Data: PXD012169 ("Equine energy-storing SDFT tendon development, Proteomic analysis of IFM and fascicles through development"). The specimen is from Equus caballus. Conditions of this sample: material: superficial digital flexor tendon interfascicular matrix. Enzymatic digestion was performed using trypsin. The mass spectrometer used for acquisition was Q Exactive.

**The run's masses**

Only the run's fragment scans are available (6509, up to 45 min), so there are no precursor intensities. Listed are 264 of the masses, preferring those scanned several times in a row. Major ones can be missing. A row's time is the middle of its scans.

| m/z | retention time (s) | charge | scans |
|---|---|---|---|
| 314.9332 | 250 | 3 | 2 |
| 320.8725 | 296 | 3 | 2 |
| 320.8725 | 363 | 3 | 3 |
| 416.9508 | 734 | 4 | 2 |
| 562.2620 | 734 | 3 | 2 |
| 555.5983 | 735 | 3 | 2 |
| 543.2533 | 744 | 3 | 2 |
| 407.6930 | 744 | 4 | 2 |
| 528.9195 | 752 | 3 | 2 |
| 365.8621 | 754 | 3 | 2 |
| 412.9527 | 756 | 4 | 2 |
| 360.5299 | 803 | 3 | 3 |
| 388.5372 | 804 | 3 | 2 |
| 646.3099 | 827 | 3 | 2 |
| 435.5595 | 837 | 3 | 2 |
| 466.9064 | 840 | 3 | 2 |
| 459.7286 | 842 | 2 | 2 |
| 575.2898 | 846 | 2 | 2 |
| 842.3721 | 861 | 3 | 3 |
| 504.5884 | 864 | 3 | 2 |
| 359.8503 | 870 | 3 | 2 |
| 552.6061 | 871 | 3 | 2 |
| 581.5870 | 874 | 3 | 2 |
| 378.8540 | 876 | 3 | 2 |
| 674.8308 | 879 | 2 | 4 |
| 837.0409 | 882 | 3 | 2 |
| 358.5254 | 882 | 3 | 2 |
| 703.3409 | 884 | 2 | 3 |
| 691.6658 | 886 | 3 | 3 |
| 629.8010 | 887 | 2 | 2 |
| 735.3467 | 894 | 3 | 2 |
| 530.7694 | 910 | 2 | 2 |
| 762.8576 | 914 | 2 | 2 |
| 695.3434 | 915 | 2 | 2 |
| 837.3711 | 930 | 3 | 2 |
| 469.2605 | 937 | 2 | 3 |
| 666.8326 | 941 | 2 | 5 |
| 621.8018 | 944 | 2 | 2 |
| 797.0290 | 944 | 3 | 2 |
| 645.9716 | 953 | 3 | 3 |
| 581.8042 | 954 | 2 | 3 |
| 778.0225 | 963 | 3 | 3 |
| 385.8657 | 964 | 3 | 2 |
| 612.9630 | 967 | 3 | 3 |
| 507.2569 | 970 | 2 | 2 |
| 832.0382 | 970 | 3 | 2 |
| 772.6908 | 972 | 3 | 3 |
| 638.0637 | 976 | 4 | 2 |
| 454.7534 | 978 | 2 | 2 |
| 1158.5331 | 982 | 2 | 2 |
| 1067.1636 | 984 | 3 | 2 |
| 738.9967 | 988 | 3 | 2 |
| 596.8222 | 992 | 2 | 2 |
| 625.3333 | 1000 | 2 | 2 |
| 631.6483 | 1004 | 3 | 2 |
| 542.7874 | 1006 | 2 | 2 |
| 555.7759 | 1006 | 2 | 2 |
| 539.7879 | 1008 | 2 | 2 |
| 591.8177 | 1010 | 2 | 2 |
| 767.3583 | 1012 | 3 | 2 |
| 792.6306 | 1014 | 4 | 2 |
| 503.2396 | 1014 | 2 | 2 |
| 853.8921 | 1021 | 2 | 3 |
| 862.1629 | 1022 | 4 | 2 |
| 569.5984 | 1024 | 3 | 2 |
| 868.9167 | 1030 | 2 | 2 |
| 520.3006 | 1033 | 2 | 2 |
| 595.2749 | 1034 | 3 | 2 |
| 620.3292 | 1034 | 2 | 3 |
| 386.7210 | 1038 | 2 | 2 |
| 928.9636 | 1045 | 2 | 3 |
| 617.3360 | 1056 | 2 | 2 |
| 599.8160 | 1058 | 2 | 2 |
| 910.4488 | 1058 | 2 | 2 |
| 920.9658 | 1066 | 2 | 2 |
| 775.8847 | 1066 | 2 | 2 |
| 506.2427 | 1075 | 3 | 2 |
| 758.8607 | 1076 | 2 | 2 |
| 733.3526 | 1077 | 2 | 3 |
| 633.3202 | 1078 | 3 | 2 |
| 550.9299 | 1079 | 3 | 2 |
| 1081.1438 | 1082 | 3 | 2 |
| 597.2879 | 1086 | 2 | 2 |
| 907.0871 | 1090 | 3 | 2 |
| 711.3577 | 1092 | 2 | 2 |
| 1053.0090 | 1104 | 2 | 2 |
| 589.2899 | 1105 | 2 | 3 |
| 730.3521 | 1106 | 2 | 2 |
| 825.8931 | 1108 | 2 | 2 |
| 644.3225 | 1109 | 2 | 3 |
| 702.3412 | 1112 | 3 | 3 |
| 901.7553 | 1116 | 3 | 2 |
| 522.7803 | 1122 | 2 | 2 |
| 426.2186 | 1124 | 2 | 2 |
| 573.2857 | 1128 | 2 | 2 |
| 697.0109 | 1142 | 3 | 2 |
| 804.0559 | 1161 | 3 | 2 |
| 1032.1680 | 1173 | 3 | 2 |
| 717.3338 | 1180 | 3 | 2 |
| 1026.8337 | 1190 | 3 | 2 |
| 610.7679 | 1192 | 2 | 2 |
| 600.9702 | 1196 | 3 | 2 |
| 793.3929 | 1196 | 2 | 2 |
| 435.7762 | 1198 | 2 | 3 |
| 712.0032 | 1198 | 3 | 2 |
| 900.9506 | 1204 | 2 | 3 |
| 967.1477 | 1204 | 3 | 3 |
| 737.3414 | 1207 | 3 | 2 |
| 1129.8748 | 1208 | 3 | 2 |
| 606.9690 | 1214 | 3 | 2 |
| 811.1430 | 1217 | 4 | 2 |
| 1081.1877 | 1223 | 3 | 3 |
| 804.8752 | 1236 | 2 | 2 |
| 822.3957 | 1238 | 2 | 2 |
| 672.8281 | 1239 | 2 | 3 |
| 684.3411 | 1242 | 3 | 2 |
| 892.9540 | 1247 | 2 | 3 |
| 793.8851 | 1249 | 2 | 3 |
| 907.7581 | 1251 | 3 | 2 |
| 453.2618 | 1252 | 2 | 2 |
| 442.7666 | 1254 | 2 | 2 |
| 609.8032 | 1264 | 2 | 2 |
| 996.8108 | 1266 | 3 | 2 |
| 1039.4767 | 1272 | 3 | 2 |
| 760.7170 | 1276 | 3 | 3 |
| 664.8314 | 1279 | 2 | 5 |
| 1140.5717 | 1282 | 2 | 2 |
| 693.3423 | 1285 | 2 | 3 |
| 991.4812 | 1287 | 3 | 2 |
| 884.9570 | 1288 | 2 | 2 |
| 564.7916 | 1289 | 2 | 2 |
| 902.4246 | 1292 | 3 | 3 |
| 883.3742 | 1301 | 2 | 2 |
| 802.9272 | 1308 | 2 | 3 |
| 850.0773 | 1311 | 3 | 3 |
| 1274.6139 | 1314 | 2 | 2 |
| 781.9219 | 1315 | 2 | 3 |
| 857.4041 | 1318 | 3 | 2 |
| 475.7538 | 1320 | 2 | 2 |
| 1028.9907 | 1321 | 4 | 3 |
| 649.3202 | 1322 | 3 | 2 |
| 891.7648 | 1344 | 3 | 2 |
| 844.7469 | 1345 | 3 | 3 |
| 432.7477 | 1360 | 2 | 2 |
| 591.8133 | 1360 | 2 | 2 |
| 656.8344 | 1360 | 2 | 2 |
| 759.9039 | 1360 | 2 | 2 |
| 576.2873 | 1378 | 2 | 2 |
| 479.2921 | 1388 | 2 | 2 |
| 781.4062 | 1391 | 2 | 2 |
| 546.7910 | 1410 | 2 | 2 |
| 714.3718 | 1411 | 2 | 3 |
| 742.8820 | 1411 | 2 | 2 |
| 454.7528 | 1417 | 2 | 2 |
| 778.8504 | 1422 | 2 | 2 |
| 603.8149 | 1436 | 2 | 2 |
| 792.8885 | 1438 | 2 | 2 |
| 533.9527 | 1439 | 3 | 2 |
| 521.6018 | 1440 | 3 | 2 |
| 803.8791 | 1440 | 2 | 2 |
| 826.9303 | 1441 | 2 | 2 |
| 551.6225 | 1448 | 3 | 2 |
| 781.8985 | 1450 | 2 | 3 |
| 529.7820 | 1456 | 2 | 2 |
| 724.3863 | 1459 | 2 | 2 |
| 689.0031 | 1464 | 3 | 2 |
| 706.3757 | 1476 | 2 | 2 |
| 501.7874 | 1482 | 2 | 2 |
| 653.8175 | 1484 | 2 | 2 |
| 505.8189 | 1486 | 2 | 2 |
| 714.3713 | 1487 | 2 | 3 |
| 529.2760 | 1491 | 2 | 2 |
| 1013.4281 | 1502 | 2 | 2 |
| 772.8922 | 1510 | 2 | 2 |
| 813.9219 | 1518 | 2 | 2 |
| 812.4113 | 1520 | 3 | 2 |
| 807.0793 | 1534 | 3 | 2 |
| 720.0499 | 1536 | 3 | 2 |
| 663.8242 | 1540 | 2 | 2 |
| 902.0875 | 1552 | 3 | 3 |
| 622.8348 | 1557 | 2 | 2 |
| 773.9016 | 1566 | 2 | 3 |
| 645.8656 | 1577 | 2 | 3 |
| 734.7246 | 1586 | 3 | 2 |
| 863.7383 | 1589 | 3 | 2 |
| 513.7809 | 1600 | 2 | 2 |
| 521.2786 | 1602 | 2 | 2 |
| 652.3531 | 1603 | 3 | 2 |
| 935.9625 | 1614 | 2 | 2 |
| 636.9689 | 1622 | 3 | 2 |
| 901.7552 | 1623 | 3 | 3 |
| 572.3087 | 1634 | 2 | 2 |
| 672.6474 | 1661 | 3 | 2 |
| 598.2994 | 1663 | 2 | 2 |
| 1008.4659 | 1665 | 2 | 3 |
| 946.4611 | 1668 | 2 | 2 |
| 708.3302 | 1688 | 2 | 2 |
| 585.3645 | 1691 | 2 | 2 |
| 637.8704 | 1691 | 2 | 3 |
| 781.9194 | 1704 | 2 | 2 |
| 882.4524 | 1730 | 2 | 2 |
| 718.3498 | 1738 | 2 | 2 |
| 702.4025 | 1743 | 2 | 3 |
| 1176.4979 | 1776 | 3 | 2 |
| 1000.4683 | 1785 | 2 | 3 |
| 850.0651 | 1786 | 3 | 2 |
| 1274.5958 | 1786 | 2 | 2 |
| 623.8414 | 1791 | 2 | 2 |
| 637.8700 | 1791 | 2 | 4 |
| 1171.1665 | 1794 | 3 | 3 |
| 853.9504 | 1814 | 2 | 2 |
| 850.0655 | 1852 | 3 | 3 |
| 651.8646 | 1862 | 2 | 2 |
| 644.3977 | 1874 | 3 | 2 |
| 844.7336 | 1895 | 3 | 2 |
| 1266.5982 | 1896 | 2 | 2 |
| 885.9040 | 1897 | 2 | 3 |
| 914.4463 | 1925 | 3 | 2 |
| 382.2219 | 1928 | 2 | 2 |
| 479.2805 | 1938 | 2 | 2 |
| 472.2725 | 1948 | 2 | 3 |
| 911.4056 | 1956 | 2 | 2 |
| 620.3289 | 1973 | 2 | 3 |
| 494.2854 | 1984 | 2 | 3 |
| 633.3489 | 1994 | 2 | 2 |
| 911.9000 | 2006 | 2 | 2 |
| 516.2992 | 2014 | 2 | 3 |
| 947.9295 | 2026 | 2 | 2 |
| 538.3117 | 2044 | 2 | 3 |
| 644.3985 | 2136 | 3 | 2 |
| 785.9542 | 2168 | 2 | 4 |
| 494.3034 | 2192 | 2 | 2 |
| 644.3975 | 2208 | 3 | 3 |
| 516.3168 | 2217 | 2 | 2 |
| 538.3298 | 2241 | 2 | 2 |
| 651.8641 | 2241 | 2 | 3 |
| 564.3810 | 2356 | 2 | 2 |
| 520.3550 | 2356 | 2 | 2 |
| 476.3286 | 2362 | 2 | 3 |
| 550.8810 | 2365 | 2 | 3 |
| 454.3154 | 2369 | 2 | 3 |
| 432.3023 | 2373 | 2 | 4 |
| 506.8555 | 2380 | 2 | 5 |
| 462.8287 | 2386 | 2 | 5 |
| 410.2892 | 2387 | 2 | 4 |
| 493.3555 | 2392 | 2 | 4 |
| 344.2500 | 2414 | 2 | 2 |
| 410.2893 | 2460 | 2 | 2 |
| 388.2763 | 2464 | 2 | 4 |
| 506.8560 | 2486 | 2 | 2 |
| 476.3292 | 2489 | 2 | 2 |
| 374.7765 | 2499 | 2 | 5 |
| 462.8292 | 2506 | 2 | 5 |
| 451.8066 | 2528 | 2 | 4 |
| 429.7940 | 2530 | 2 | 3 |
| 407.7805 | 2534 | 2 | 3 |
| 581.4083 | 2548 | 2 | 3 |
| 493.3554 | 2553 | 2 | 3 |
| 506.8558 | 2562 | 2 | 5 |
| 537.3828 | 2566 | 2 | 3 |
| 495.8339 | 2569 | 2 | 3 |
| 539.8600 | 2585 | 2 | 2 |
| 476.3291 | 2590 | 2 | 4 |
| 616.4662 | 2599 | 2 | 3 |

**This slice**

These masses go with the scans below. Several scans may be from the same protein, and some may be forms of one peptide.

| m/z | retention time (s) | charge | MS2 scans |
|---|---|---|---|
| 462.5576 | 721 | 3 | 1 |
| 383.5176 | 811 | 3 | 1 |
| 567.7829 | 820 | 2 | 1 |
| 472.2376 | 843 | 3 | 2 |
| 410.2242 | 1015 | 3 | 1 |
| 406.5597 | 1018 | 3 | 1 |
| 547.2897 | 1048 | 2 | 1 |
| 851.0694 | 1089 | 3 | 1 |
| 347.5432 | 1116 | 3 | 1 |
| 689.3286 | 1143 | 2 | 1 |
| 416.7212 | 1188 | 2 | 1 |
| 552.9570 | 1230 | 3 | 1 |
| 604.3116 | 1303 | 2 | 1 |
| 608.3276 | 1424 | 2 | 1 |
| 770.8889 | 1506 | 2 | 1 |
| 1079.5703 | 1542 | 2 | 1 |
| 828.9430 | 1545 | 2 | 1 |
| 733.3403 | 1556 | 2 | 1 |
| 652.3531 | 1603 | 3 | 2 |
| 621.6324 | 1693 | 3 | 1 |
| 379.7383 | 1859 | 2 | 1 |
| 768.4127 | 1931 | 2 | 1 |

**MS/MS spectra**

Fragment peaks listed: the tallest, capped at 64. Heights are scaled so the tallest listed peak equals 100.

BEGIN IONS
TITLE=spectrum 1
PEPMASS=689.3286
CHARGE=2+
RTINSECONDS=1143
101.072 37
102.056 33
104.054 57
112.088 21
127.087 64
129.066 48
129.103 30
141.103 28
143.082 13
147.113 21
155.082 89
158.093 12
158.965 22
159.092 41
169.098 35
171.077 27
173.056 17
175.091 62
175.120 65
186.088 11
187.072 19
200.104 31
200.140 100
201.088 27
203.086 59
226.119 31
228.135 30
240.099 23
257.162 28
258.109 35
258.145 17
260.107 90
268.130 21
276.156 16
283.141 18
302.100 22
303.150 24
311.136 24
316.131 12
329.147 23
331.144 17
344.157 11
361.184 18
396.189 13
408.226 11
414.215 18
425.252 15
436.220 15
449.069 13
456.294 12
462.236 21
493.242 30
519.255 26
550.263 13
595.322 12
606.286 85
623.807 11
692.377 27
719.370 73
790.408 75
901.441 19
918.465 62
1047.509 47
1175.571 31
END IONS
Annotation: y1 +R (175.120) | y3 +GE (361.184) | y5 +SA (519.255) | y6 +S (606.286) | y7 +L (719.370) | y8 +A (790.408) | y9 +Q (918.465) | y10 +E (1047.509) | y12 +GA (1175.571) | y13 2+ +A (623.807) | b2 +MA (203.086) | b3 +G (260.107) | b4 +A (331.144) | y1-NH3 (158.093) | y3-NH3 (344.157) | y4-H2O (414.215) | y9-NH3 (901.441) | a2 (175.091) | a4 (303.150) | internal AG (129.066) | internal GE (187.072) | internal QA (200.104) | internal AE (201.088) | internal EQ-H2O (240.099) | internal EQ (258.109) | internal AEQ-H2O (311.136) | internal AEQ (329.147) | imm. Q (101.072) | imm. E (102.056) | imm. M (104.054) | imm. R-NH3 (112.088)
Rank 1: MAGAEQALSSAGER
Probability: 99%
Source protein: Laminin subunit beta 2 (LAMB2, F7BK38)

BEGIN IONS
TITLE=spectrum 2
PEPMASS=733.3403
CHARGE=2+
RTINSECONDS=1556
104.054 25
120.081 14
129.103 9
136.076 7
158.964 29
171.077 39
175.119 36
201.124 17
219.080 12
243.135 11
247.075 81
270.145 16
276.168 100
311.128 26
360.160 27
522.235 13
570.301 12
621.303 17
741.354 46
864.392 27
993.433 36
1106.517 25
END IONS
Annotation: y1 +R (175.119) | y2 +T (276.168) | y4 +MD (522.235) | y5 +V (621.303) | y7 +NE (864.392) | y8 +E (993.433) | y9 +L (1106.517) | b2 +MD (247.075) | b3 +I (360.160) | a2 (219.080) | internal LE (243.135) | imm. M (104.054)
Rank 1: MDILENEVMDTR
Probability: 99%
Source protein: a variant or close relative of Glutathione S-transferase (F6Z2I7)

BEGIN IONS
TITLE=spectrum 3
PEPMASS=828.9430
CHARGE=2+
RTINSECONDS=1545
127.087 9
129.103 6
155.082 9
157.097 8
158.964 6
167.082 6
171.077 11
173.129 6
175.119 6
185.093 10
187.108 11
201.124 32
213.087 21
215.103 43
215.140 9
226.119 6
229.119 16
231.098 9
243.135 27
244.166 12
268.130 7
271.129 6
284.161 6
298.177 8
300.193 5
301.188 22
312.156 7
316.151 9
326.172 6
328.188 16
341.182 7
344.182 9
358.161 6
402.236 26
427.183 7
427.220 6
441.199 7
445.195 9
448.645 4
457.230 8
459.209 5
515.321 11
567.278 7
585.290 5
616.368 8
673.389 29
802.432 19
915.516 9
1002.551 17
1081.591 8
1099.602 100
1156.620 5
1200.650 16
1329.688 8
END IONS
Annotation: y2 +PK (244.166) | y3 +G (301.188) | y4 +T (402.236) | y5 +L (515.321) | y6 +T (616.368) | y7 +G (673.389) | y8 +E (802.432) | y9 +L (915.516) | y10 +S (1002.551) | y11 +P (1099.602) | y12 +T (1200.650) | y13 +E (1329.688) | b2 +VD (215.103) | b3 +I (328.188) | b4 +E (457.230) | y1-H2O (129.103) | y3-NH3 (284.161) | y11-H2O (1081.591) | a2 (187.108) | a3 (300.193) | internal GP-CO (127.087) | internal GP (155.082) | internal PS-CO (157.097) | internal PS-H2O (167.082) | internal SL-CO (173.129) | internal PS (185.093) | internal SL (201.124) | internal ET-H2O (213.087) | internal TL (215.140) | internal DI (229.119) | internal ET (231.098) | internal IE (243.135) | internal PSL (298.177) | internal IET-H2O (326.172) | internal IET (344.182) | internal DIE (358.161) | internal PSLE (427.220) | internal DIET (459.209) | internal PSLEGT (585.290)
Rank 1: VDIETPSLEGTLTGPK
Probability: 99%
Source protein: AHNAK nucleoprotein (AHNAK, A0A3Q2HJF2)

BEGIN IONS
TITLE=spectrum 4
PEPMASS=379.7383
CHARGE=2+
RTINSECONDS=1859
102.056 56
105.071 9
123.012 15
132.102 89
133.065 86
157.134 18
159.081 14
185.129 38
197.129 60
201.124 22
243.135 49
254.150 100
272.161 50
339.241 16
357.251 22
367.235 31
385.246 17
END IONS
Annotation: y1 +I (132.102) | b2 +LA (185.129) | b3 +S (272.161) | b4 +L (385.246) | y2-H2O (243.135) | b3-H2O (254.150) | b4-H2O (367.235) | a2 (157.134) | a4 (357.251) | internal SL (201.124) | imm. E (102.056)
Rank 1: LASLIEI
Probability: 95%
Source protein: Fibromodulin (FMOD, A2Q126)

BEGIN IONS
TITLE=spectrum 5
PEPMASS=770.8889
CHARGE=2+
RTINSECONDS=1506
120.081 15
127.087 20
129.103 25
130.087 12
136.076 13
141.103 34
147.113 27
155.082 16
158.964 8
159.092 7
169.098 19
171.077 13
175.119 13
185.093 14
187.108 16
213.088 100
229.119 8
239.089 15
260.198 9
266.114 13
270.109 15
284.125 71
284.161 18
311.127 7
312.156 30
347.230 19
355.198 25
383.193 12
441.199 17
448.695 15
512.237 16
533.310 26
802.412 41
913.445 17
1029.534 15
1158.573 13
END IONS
Annotation: y1 +K (147.113) | y2 +L (260.198) | y3 +S (347.230) | y4 +W (533.310) | y7 +GPD (802.412) | y9 +VQ (1029.534) | y10 +E (1158.573) | b2 +AP (169.098) | b3 +D (284.125) | b4 +V (383.193) | b5 +E (512.237) | y1-H2O (129.103) | y1-NH3 (130.087) | y8-NH3 (913.445) | b3-H2O (266.114) | a2 (141.103) | a4 (355.198) | internal GP-CO (127.087) | internal GP (155.082) | internal PD-CO (185.093) | internal PD (213.088) | internal VE (229.119) | internal GPD (270.109) | internal PDV (312.156) | internal PDVE (441.199) | imm. W (159.092)
Rank 1: APDVEVQGPDWSLK
Probability: 99%
Source protein: AHNAK nucleoprotein (AHNAK, A0A3Q2HJF2)

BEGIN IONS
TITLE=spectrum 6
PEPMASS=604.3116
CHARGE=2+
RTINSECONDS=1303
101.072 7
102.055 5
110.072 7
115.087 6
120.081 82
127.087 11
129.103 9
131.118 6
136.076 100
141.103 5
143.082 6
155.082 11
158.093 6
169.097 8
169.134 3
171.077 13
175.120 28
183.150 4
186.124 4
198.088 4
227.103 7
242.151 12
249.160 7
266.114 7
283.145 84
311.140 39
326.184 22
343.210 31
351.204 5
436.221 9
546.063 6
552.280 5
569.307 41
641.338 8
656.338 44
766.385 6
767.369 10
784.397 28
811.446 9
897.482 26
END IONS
Annotation: y1 +R (175.120) | y3 +PA (343.210) | y5 +PE (569.307) | y6 +S (656.338) | y7 +Q (784.397) | y8 +L (897.482) | b2 +FY (311.140) | b4 +LQ (552.280) | y1-NH3 (158.093) | y3-NH3 (326.184) | y7-H2O (766.385) | y7-NH3 (767.369) | a2 (283.145) | internal PA-CO (141.103) | internal PA (169.097) | internal PE (227.103) | internal LQ (242.151) | imm. Q (101.072) | imm. E (102.055) | imm. F (120.081) | imm. Y (136.076)
Rank 1: FYLQSPEPAR
Probability: 99%
Source protein: Laminin subunit alpha-5 (LAMA5, F7BXV9)

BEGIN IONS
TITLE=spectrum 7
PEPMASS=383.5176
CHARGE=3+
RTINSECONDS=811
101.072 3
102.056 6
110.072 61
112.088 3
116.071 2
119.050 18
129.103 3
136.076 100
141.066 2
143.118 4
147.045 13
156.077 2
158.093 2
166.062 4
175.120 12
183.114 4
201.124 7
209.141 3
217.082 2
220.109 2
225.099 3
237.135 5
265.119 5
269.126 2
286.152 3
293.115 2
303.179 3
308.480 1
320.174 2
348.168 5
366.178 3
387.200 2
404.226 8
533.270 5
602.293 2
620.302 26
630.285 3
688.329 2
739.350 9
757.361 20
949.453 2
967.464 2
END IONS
Annotation: y1 +R (175.120) | y2 +Q (303.179) | y3 +T (404.226) | y4 +E (533.270) | y5 +S (620.302) | y6 +H (757.361) | b2 +YE (293.115) | y1-NH3 (158.093) | y2-NH3 (286.152) | y3-NH3 (387.200) | y5-H2O (602.293) | y6-H2O (739.350) | y8-H2O (967.464) | internal VH-CO (209.141) | internal SE (217.082) | internal HS (225.099) | internal VH (237.135) | internal EVH-H2O (348.168) | internal EVH (366.178) | imm. Q (101.072) | imm. E (102.056) | imm. H (110.072) | imm. R-NH3 (112.088) | imm. Y (136.076)
Rank 1: YEVHSETQR
Probability: 99%
Source protein: Laminin subunit alpha-5 (LAMA5, F7BXV9)

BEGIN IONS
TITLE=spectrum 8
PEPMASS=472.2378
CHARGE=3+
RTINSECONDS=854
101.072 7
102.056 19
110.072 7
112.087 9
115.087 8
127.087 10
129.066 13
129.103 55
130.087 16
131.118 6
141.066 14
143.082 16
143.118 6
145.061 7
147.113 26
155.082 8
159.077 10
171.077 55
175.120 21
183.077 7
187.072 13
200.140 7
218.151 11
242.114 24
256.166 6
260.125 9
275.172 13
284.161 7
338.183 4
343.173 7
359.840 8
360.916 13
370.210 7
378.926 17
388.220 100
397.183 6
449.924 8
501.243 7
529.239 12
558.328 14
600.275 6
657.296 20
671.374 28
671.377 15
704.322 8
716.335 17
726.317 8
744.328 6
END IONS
Annotation: y1 +K (147.113) | y2 +A (218.151) | y3 +G (275.172) | y4 +P[Oxidation] (388.220) | y6 +GI (558.328) | y7 +P[Oxidation] (671.374) | b2 +GE (187.072) | b3 +R (343.173) | b5 +GE (529.239) | b6 +A (600.275) | b7 +G (657.296) | b8 +S (744.328) | y1-H2O (129.103) | y1-NH3 (130.087) | y2-H2O (200.140) | y4-H2O (370.210) | b8-H2O (726.317) | a2 (159.077) | a5 (501.243) | a8 (716.335) | internal AG-CO (101.072) | internal AG (129.066) | internal P[Oxidation]G-CO (143.082) | internal GS (145.061) | internal P[Oxidation]G (171.077) | internal P[Oxidation]GA (242.114) | internal P[Oxidation]GI (284.161) | imm. E (102.056) | imm. R-NH3 (112.087)
Rank 1: GERGEAGSP[Oxidation]GIP[Oxidation]GAK
Probability: 90%
Source protein: Collagen type III alpha 1 chain (COL3A1, A0A9L0T3T3)

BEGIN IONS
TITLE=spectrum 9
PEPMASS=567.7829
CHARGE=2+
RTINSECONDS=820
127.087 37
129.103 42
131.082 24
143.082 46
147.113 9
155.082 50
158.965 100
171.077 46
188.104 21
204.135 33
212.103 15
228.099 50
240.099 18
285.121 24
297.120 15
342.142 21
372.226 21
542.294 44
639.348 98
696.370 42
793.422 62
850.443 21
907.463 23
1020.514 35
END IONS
Annotation: y1 +K (147.113) | y2 +G (204.135) | y4 +PA (372.226) | y6 +P[Oxidation]G (542.294) | y7 +P (639.348) | y8 +G (696.370) | y9 +P (793.422) | y10 +G (850.443) | y11 +G (907.463) | y12 +P[Oxidation] (1020.514) | b3 +GGP[Oxidation] (228.099) | b4 +G (285.121) | b5 +G (342.142) | y1-H2O (129.103) | internal GP-CO (127.087) | internal GP[Oxidation]-CO (143.082) | internal GP (155.082) | internal GP[Oxidation] (171.077) | internal GGP (212.103)
Rank 1: GGP[Oxidation]GGPGPP[Oxidation]GPAGK
Probability: 75%
Source protein: Collagen type III alpha 1 chain (COL3A1, A0A9L0T3T3), if the peptide is right

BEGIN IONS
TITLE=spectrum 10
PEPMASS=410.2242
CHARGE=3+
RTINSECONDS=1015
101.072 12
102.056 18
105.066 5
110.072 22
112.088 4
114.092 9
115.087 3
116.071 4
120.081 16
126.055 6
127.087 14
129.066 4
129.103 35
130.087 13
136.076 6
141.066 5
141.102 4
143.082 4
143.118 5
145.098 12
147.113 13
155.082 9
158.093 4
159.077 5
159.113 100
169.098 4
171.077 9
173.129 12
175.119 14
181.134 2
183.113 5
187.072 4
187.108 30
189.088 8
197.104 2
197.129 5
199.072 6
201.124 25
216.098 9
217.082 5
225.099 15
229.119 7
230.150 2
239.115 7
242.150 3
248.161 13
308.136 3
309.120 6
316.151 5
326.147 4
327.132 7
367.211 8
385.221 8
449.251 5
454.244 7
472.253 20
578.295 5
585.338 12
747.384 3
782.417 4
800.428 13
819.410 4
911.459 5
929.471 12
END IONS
Annotation: y1 +K (147.113) | y2 +T (248.161) | y3 +H (385.221) | y4 +S (472.253) | y5 +I (585.338) | y7 +SQ (800.428) | y8 +E (929.471) | b2 +IS (201.124) | y1-H2O (129.103) | y1-NH3 (130.087) | y2-H2O (230.150) | y2-NH3 2+ (116.071) | y3-H2O (367.211) | y4-H2O (454.244) | y7-H2O (782.417) | y8-H2O (911.459) | b2-H2O (183.113) | a2 (173.129) | internal SHT-H2O (308.136) | internal SVE (316.151) | internal SHT (326.147) | imm. Q (101.072) | imm. E (102.056) | imm. H (110.072)
Rank 1: ISVESQISHTK
Probability: 99%
Source protein: Laminin subunit alpha-5 (LAMA5, F7BXV9)

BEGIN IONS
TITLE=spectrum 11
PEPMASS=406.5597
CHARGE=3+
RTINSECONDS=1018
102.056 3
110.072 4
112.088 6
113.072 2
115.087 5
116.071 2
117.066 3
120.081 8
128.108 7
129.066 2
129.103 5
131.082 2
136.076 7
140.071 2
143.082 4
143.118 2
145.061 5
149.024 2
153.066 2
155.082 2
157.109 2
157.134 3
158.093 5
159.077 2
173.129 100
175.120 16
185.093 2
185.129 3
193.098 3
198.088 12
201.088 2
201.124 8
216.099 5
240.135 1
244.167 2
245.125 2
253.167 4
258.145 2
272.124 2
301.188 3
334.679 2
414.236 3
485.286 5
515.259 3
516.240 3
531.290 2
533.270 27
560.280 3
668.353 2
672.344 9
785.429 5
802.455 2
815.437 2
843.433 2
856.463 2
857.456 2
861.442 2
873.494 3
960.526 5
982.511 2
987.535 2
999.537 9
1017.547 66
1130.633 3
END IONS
Annotation: y1 +R (175.120) | y5 (533.270) | y7 +LR (802.455) | y8 +A (873.494) | y9 +S (960.526) | y10 +G (1017.547) | y11 +L (1130.633) | b2 +SL (201.124) | b3 +G (258.145) | y1-H2O (157.109) | y1-NH3 (158.093) | y2-NH3 (245.125) | y5-H2O (515.259) | y5-NH3 (516.240) | y6-NH3 (672.344) | y7-NH3 (785.429) | y8-NH3 (856.463) | y10-H2O (999.537) | b3-H2O (240.135) | a2 (173.129) | internal GS-CO (117.066) | internal SA-CO (131.082) | internal GS (145.061) | internal AL-CO (157.134) | internal SA (159.077) | internal PS (185.093) | internal AL (185.129) | internal GSA-H2O (198.088) | internal GSA (216.099) | internal PSS (272.124) | imm. R-NH3 (112.088)
Rank 1: SLGSALRPSSSR
Probability: 99%
Source protein: Vimentin (VIM, F7B5C4)

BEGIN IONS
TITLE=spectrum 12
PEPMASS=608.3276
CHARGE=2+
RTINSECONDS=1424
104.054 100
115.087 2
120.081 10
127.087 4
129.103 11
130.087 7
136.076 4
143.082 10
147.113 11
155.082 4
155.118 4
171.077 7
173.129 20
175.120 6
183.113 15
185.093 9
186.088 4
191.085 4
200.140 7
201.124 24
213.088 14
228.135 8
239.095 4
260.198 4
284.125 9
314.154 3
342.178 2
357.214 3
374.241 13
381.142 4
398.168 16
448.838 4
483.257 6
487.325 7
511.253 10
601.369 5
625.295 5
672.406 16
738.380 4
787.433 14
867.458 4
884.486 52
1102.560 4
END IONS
Annotation: y1 +K (147.113) | y2 +L (260.198) | y3 +N (374.241) | y4 +L (487.325) | y5 +N (601.369) | y6 +A (672.406) | y7 +D (787.433) | y8 +P (884.486) | y10 +SM (1102.560) | b2 +IS (201.124) | y1-H2O (129.103) | y1-NH3 (130.087) | y3-NH3 (357.214) | y8-NH3 (867.458) | b2-H2O (183.113) | b3-H2O (314.154) | a2 (173.129) | internal PD-CO (185.093) | internal AN (186.088) | internal NL-CO (200.140) | internal PD (213.088) | internal NL (228.135) | internal PDA (284.125) | internal NLN (342.178) | internal PDAN (398.168) | internal PDANL (511.253) | internal PDANLN (625.295) | imm. M (104.054)
Rank 1: ISMPDANLNLK
Probability: 99%
Source protein: AHNAK nucleoprotein (AHNAK, A0A3Q2HJF2)

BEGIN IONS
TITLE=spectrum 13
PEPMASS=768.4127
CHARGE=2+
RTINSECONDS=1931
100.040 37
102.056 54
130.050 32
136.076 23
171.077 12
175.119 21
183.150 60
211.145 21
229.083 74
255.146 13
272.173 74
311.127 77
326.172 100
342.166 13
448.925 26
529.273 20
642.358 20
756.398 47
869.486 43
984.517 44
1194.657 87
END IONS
Annotation: y1 +R (175.119) | y2 +P (272.173) | y4 +QE (529.273) | y5 +I (642.358) | y6 +N (756.398) | y7 +I (869.486) | y8 +D (984.517) | y10 +PL (1194.657) | b1 +[Acetyl]-G (100.040) | b2 +E (229.083) | b3 +L (342.166) | y2-NH3 (255.146) | internal LP-CO (183.150) | internal LP (211.145) | internal PLD (326.172) | imm. E (102.056)
Rank 1: [Acetyl]-GELPLDINIQEPR
Probability: 99%
Source protein: Sidoreflexin (SFXN3, A0A3Q2LUC2)

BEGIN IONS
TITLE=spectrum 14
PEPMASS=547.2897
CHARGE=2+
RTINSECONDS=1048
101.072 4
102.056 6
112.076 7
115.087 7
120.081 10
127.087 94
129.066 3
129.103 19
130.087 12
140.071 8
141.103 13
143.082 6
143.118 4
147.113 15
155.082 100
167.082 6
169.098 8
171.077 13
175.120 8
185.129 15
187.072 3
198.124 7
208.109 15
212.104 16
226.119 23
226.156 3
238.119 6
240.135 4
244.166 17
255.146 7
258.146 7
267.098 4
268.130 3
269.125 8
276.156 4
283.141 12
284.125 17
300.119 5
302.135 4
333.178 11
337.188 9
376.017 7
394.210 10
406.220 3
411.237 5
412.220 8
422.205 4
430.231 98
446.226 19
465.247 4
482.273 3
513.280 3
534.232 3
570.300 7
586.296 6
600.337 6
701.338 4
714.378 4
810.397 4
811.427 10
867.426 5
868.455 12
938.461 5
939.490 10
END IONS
Annotation: y1 +K (147.113) | y2 +E (276.156) | y3 +G (333.178) | y4 +P (430.231) | y6 +GL (600.337) | y7 +N (714.378) | y8 +P (811.427) | y8 2+ (406.220) | y9 +G (868.455) | y10 +A (939.490) | b2 +GP (155.082) | b3 +A (226.119) | b4 +G (283.141) | y1-H2O (129.103) | y1-NH3 (130.087) | y2-H2O (258.146) | y4-H2O (412.220) | b3-H2O (208.109) | b7-NH3 (534.232) | a2 (127.087) | a3 (198.124) | a4 (255.146) | internal AG-CO (101.072) | internal AG (129.066) | internal PA-CO (141.103) | internal PA (169.098) | internal GE (187.072) | internal PN (212.104) | internal GPN (269.125) | internal PGE (284.125) | imm. E (102.056)
Rank 1: GPAGPNGLPGEK
Probability: 99%
Source protein: Collagen type III alpha 1 chain (COL3A1, A0A9L0T3T3)

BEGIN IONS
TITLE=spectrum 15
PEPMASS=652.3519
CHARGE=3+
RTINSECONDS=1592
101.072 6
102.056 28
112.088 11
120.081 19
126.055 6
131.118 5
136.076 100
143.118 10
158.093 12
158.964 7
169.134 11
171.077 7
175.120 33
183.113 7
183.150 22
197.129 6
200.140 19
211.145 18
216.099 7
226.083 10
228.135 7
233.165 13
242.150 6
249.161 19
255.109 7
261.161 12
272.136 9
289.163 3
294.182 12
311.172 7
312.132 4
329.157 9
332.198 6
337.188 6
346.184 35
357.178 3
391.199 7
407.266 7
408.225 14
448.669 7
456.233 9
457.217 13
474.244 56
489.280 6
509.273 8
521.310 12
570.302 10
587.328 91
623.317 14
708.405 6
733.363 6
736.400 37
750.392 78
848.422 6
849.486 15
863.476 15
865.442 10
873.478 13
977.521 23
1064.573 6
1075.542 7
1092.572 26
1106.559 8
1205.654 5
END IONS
Annotation: y1 +R (175.120) | y2 +N (289.163) | y3 +G (346.184) | y4 +Q (474.244) | y5 +L (587.328) | y6 +Y (750.392) | y7 +L (863.476) | y8 +N (977.521) | y9 +E (1106.559) | b2 +IP (211.145) | b4 +PV (407.266) | b5 +N (521.310) | b7 +TN (736.400) | b8 +L (849.486) | b10 +EN (1092.572) | b11 +L (1205.654) | y1-NH3 (158.093) | y2-NH3 (272.136) | y3-NH3 (329.157) | y4-H2O (456.233) | y4-NH3 (457.217) | y5-NH3 (570.302) | y6-NH3 (733.363) | b10-NH3 (1075.542) | a2 (183.150) | a7 (708.405) | a10 (1064.573) | internal PV-CO (169.134) | internal PV (197.129) | internal NL-CO (200.140) | internal NT (216.099) | internal NL (228.135) | internal LQ (242.150) | internal PPV (294.182) | internal PVN (311.172) | internal NLE (357.178) | internal NLY (391.199) | internal PPVN (408.225) | internal PPVNT (509.273) | internal PPVNTN (623.317) | imm. Q (101.072) | imm. E (102.056) | imm. R-NH3 (112.088) | imm. Y (136.076)
Rank 1: IPPVNTNLENLYLQGNR
Probability: 99%
Source protein: Fibromodulin (FMOD, A2Q126)

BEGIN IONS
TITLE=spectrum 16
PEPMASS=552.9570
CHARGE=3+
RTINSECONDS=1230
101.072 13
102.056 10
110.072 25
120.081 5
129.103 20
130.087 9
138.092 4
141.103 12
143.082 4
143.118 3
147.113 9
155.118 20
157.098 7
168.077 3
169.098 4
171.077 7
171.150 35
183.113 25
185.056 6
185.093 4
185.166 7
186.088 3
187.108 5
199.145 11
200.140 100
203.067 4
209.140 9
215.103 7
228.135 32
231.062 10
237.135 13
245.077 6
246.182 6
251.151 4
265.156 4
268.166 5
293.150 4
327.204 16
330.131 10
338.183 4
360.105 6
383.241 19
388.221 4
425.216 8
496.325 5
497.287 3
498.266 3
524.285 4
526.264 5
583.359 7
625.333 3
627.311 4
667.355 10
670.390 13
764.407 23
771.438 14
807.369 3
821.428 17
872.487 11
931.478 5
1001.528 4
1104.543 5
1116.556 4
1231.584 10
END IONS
Annotation: y1 +K (147.113) | y2 +V (246.182) | y3 +H (383.241) | y4 +L (496.325) | y5 +S (583.359) | y6 +S (670.390) | y7 +T (771.438) | y8 +T (872.487) | y9 +E (1001.528) | y10 +D (1116.556) | y11 +D (1231.584) | b2 +NL (228.135) | b3 +V (327.204) | y1-H2O (129.103) | y1-NH3 (130.087) | a2 (200.140) | internal VV-CO (171.150) | internal VD-CO (187.108) | internal VV (199.145) | internal DD-CO (203.067) | internal HV-CO (209.140) | internal VD (215.103) | internal DD (231.062) | internal HV (237.135) | internal DE (245.077) | internal LH (251.151) | internal VDD (330.131) | internal SLH (338.183) | internal DDE (360.105) | internal SSLH (425.216) | imm. E (102.056) | imm. H (110.072)
Rank 1: NLVVDDETTSSLHVK
Probability: 99%
Source protein: Collagen alpha-1(XIV) chain (COL14A1, A0A9L0RD15)

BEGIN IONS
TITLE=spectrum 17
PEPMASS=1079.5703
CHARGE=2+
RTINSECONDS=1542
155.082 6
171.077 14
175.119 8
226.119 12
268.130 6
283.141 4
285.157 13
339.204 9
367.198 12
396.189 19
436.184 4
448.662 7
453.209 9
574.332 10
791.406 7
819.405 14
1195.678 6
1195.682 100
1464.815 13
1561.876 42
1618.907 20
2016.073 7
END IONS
Annotation: y1 +R (175.119) | y6 (574.332) | y13 (1195.678) | y16 +P[Oxidation]GV (1464.815) | y17 +P (1561.876) | y18 +G (1618.907) | internal P[Oxidation]GP (268.130) | internal GPQ (283.141) | internal PP[Oxidation]GV (367.198) | internal P[Oxidation]GPQ (396.189) | internal P[Oxidation]GPQG (453.209)
Rank 1: GSP[Oxidation]GPQGPP[Oxidation]GVPGPSGLIGITGAR
Probability: 35%
Source protein: Collagen type III alpha 1 chain (COL3A1, A0A9L0T3T3), if the peptide is right

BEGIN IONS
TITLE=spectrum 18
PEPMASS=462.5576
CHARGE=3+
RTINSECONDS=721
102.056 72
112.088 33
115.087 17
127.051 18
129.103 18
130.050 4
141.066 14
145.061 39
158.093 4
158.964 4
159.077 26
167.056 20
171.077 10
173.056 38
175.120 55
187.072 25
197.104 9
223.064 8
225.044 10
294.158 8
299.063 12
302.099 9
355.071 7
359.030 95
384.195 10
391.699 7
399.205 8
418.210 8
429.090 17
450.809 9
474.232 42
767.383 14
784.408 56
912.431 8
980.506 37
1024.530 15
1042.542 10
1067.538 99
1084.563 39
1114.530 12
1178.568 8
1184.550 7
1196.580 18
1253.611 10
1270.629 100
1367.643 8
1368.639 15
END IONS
Annotation: y1 +R (175.120) | y4 +P[Oxidation]GE (474.232) | y7 +PGR (784.408) | y10 +SGR (1084.563) | y12 +GE (1270.629) | b2 +DG (173.056) | b3 +E (302.099) | b9 (912.431) | y1-NH3 (158.093) | y7-NH3 (767.383) | y7-NH3 2+ (384.195) | y9-NH3 (980.506) | y10-NH3 (1067.538) | y11-NH3 (1196.580) | y12-NH3 (1253.611) | a2 (145.061) | internal GE-CO (159.077) | internal P[Oxidation]G (171.077) | internal GE (187.072) | imm. E (102.056) | imm. R-NH3 (112.088)
Rank 1: DGESGRPGRP[Oxidation]GER
Probability: 70%
Source protein: Collagen type III alpha 1 chain (COL3A1, A0A9L0T3T3), if the peptide is right

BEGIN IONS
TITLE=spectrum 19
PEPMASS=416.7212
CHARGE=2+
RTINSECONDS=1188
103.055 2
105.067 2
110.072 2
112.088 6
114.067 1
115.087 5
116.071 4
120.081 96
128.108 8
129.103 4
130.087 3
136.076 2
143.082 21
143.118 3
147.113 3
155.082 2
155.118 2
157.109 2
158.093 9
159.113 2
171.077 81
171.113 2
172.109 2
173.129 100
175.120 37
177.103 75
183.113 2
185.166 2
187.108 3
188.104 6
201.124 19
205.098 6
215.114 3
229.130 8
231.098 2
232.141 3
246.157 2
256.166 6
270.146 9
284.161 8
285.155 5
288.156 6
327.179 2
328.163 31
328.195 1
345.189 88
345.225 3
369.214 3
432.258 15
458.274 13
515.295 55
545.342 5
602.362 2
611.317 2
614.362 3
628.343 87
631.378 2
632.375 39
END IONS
Annotation: y1 +R (175.120) | y2 +G (232.141) | y3 +P[Oxidation] (345.189) | y4 +I (458.274) | y5 +G (515.295) | y6 +P[Oxidation] (628.343) | b2 +GF (205.098) | y1-H2O (157.109) | y1-NH3 (158.093) | y2-NH3 (215.114) | y3-H2O (327.179) | y3-NH3 (328.163) | y6-NH3 (611.317) | a2 (177.103) | internal P[Oxidation]G-CO (143.082) | internal GI-CO (143.118) | internal P[Oxidation]G (171.077) | internal GI (171.113) | internal P[Oxidation]GI (284.161) | imm. R-NH3 (112.088) | imm. F (120.081)
Rank 1: GFP[Oxidation]GIP[Oxidation]GR
Probability: 90%
Source protein: Collagen alpha-1(XVIII) chain (COL18A1, F6XNR9)

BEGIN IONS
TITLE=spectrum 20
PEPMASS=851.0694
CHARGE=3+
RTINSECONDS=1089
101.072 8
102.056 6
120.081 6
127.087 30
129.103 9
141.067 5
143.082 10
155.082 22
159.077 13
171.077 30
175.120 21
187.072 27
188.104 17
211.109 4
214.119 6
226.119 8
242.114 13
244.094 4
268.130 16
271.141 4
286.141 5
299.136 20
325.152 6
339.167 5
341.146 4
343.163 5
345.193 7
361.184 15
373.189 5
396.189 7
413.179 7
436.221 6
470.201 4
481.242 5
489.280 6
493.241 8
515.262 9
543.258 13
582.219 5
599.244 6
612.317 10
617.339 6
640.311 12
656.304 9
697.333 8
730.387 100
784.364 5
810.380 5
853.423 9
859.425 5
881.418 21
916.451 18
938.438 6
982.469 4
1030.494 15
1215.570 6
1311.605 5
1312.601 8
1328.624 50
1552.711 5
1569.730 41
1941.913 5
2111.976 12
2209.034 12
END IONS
Annotation: y1 +R (175.120) | y3 +GE (361.184) | y4 +K (489.280) | y6 +GA (617.339) | y7 +P[Oxidation] (730.387) | y8 +E (859.425) | y9 +G (916.451) | y10 +N (1030.494) | y12 +GQ (1215.570) | y13 +P[Oxidation] (1328.624) | y16 +P[Oxidation]GA (1569.730) | y20 (1941.913) | y22 +P[Oxidation]G (2111.976) | y23 +P (2209.034) | b2 +GE (187.072) | b3 +V (286.141) | b4 +G (343.163) | b11 (982.469) | y13-NH3 (1311.605) | y13-NH3 2+ (656.304) | y16-NH3 (1552.711) | b3-H2O (268.130) | b4-H2O (325.152) | a2 (159.077) | internal GP-CO (127.087) | internal P[Oxidation]G-CO (143.082) | internal GP (155.082) | internal P[Oxidation]G (171.077) | internal PP[Oxidation] (211.109) | internal GPA (226.119) | internal P[Oxidation]GA (242.114) | internal P[Oxidation]GQ (299.136) | internal P[Oxidation]GPA (339.167) | internal PAGF (373.189) | internal P[Oxidation]GPAG (396.189) | internal P[Oxidation]GQN (413.179) | internal PP[Oxidation]GPA (436.221) | internal P[Oxidation]GQNG (470.201) | internal PP[Oxidation]GPAG (493.241) | internal P[Oxidation]GPAGF (543.258) | internal P[Oxidation]GQNGE (599.244) | imm. Q (101.072) | imm. E (102.056) | imm. F (120.081)
Rank 1: GEVGPP[Oxidation]GPAGFP[Oxidation]GAP[Oxidation]GQNGEP[Oxidation]GAKGER
Probability: 70%
Source protein: Collagen type III alpha 1 chain (COL3A1, A0A9L0T3T3), if the peptide is right

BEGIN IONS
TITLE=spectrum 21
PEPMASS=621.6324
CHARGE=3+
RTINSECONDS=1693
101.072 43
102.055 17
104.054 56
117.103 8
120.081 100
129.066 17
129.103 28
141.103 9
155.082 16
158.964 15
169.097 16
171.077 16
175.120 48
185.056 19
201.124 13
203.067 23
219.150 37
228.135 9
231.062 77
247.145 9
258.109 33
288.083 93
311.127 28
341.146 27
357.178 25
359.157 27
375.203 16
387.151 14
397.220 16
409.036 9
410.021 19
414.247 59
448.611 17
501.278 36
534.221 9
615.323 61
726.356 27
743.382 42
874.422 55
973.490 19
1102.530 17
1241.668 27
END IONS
Annotation: y1 +R (175.120) | y4 +PAA (414.247) | y5 +S (501.278) | y6 +N (615.323) | y7 +Q (743.382) | y8 +M (874.422) | y9 +V (973.490) | y10 +E (1102.530) | b2 +DN[Deamidated] (231.062) | b3 +G (288.083) | b4 +V (387.151) | b5 +F (534.221) | y4-NH3 (397.220) | y7-NH3 (726.356) | a2 (203.067) | a4 (359.157) | internal PA-CO (141.103) | internal PA (169.097) | internal VF-CO (219.150) | internal VQ (228.135) | internal VF (247.145) | internal QE (258.109) | internal VQE (357.178) | internal FVQ (375.203) | imm. Q (101.072) | imm. E (102.055) | imm. M (104.054) | imm. F (120.081)
Rank 1: DN[Deamidated]GVFVQEVMQNSPAAR
Probability: 95%
Source protein: AHNAK nucleoprotein (AHNAK, A0A3Q2HJF2)

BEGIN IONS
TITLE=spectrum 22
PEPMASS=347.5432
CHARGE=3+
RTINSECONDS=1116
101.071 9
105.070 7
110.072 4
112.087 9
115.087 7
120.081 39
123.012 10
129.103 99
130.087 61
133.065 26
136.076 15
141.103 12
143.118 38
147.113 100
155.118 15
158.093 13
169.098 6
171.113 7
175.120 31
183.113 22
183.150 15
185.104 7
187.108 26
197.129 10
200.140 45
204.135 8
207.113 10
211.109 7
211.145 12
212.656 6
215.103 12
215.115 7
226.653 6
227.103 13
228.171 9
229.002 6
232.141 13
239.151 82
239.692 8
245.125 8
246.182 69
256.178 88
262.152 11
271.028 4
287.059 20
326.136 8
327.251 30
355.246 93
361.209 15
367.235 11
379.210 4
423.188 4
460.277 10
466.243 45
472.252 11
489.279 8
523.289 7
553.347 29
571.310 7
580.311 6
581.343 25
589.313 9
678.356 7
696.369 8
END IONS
Annotation: y1 +K (147.113) | y2 +V (246.182) | y3 +D (361.209) | y4 +V (460.277) | b2 +VR (256.178) | b3 +V (355.246) | b4 2+ +P (226.653) | b5 +E (581.343) | y1-H2O (129.103) | y1-NH3 (130.087) | y2-H2O (228.171) | y5-H2O (571.310) | b2-NH3 (239.151) | a3 (327.251) | a5 (553.347) | internal VD-CO (187.108) | internal VP (197.129) | internal VD (215.103) | internal PE (227.103) | imm. R-NH3 (112.087)
Rank 1: VRVPEVDVK
Probability: 99%
Source protein: AHNAK nucleoprotein (AHNAK, A0A3Q2HJF2)

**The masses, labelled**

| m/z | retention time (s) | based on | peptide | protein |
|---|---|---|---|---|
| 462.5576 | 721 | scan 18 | DGESGRPGRP[Oxidation]GER (uncertain) | COL3A1, if the peptide is right |
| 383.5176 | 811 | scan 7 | YEVHSETQR | LAMA5 |
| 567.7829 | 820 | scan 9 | GGP[Oxidation]GGPGPP[Oxidation]GPAGK (uncertain) | COL3A1, if the peptide is right |
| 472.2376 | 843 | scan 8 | GERGEAGSP[Oxidation]GIP[Oxidation]GAK | COL3A1 |
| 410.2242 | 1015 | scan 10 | ISVESQISHTK | LAMA5 |
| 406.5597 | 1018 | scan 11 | SLGSALRPSSSR | VIM |
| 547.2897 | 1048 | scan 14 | GPAGPNGLPGEK | COL3A1 |
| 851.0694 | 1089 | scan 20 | GEVGPP[Oxidation]GPAGFP[Oxidation]GAP[Oxidation]GQNGEP[Oxidation]GAKGER (uncertain) | COL3A1, if the peptide is right |
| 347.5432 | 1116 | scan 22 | VRVPEVDVK | AHNAK |
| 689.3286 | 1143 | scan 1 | MAGAEQALSSAGER | LAMB2 |
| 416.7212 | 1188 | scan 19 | GFP[Oxidation]GIP[Oxidation]GR | COL18A1 |
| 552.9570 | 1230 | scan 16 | NLVVDDETTSSLHVK | COL14A1 |
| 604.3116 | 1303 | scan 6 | FYLQSPEPAR | LAMA5 |
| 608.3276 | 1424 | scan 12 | ISMPDANLNLK | AHNAK |
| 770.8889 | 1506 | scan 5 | APDVEVQGPDWSLK | AHNAK |
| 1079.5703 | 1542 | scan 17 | GSP[Oxidation]GPQGPP[Oxidation]GVPGPSGLIGITGAR (only a guess) | COL3A1, if the peptide is right |
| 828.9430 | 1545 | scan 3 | VDIETPSLEGTLTGPK | AHNAK |
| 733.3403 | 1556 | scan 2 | MDILENEVMDTR | a variant or close relative of Glutathione S-transferase (F6Z2I7) |
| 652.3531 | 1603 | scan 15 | IPPVNTNLENLYLQGNR | FMOD |
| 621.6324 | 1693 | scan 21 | DN[Deamidated]GVFVQEVMQNSPAAR | AHNAK |
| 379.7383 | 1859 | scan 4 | LASLIEI | FMOD |
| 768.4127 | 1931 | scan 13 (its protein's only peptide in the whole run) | [Acetyl]-GELPLDINIQEPR | SFXN3 (rests on one peptide) |

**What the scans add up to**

- Scans 3, 5, 12, 21 and 22: 5 peptides of AHNAK nucleoprotein (AHNAK, A0A3Q2HJF2). These scans cover residues 30-46, 541-556, 598-606, 1112-1125 and 1323-1333 of its 5885 residues.
- Scans 4 and 15: 2 peptides of Fibromodulin (FMOD, A2Q126). These scans cover residues 308-324 and 370-376 of its 376 residues.
- Scans 6, 7 and 10: 3 peptides of Laminin subunit alpha-5 (LAMA5, F7BXV9). These scans cover residues 1710-1718, 2761-2770 and 2951-2961 of its 3754 residues.
- Scans 8 and 14: 2 peptides of Collagen type III alpha 1 chain (COL3A1, A0A9L0T3T3). These scans cover residues 444-458 and 489-500 of its 1463 residues. Scans 9, 17, 18 and 20 may belong here too.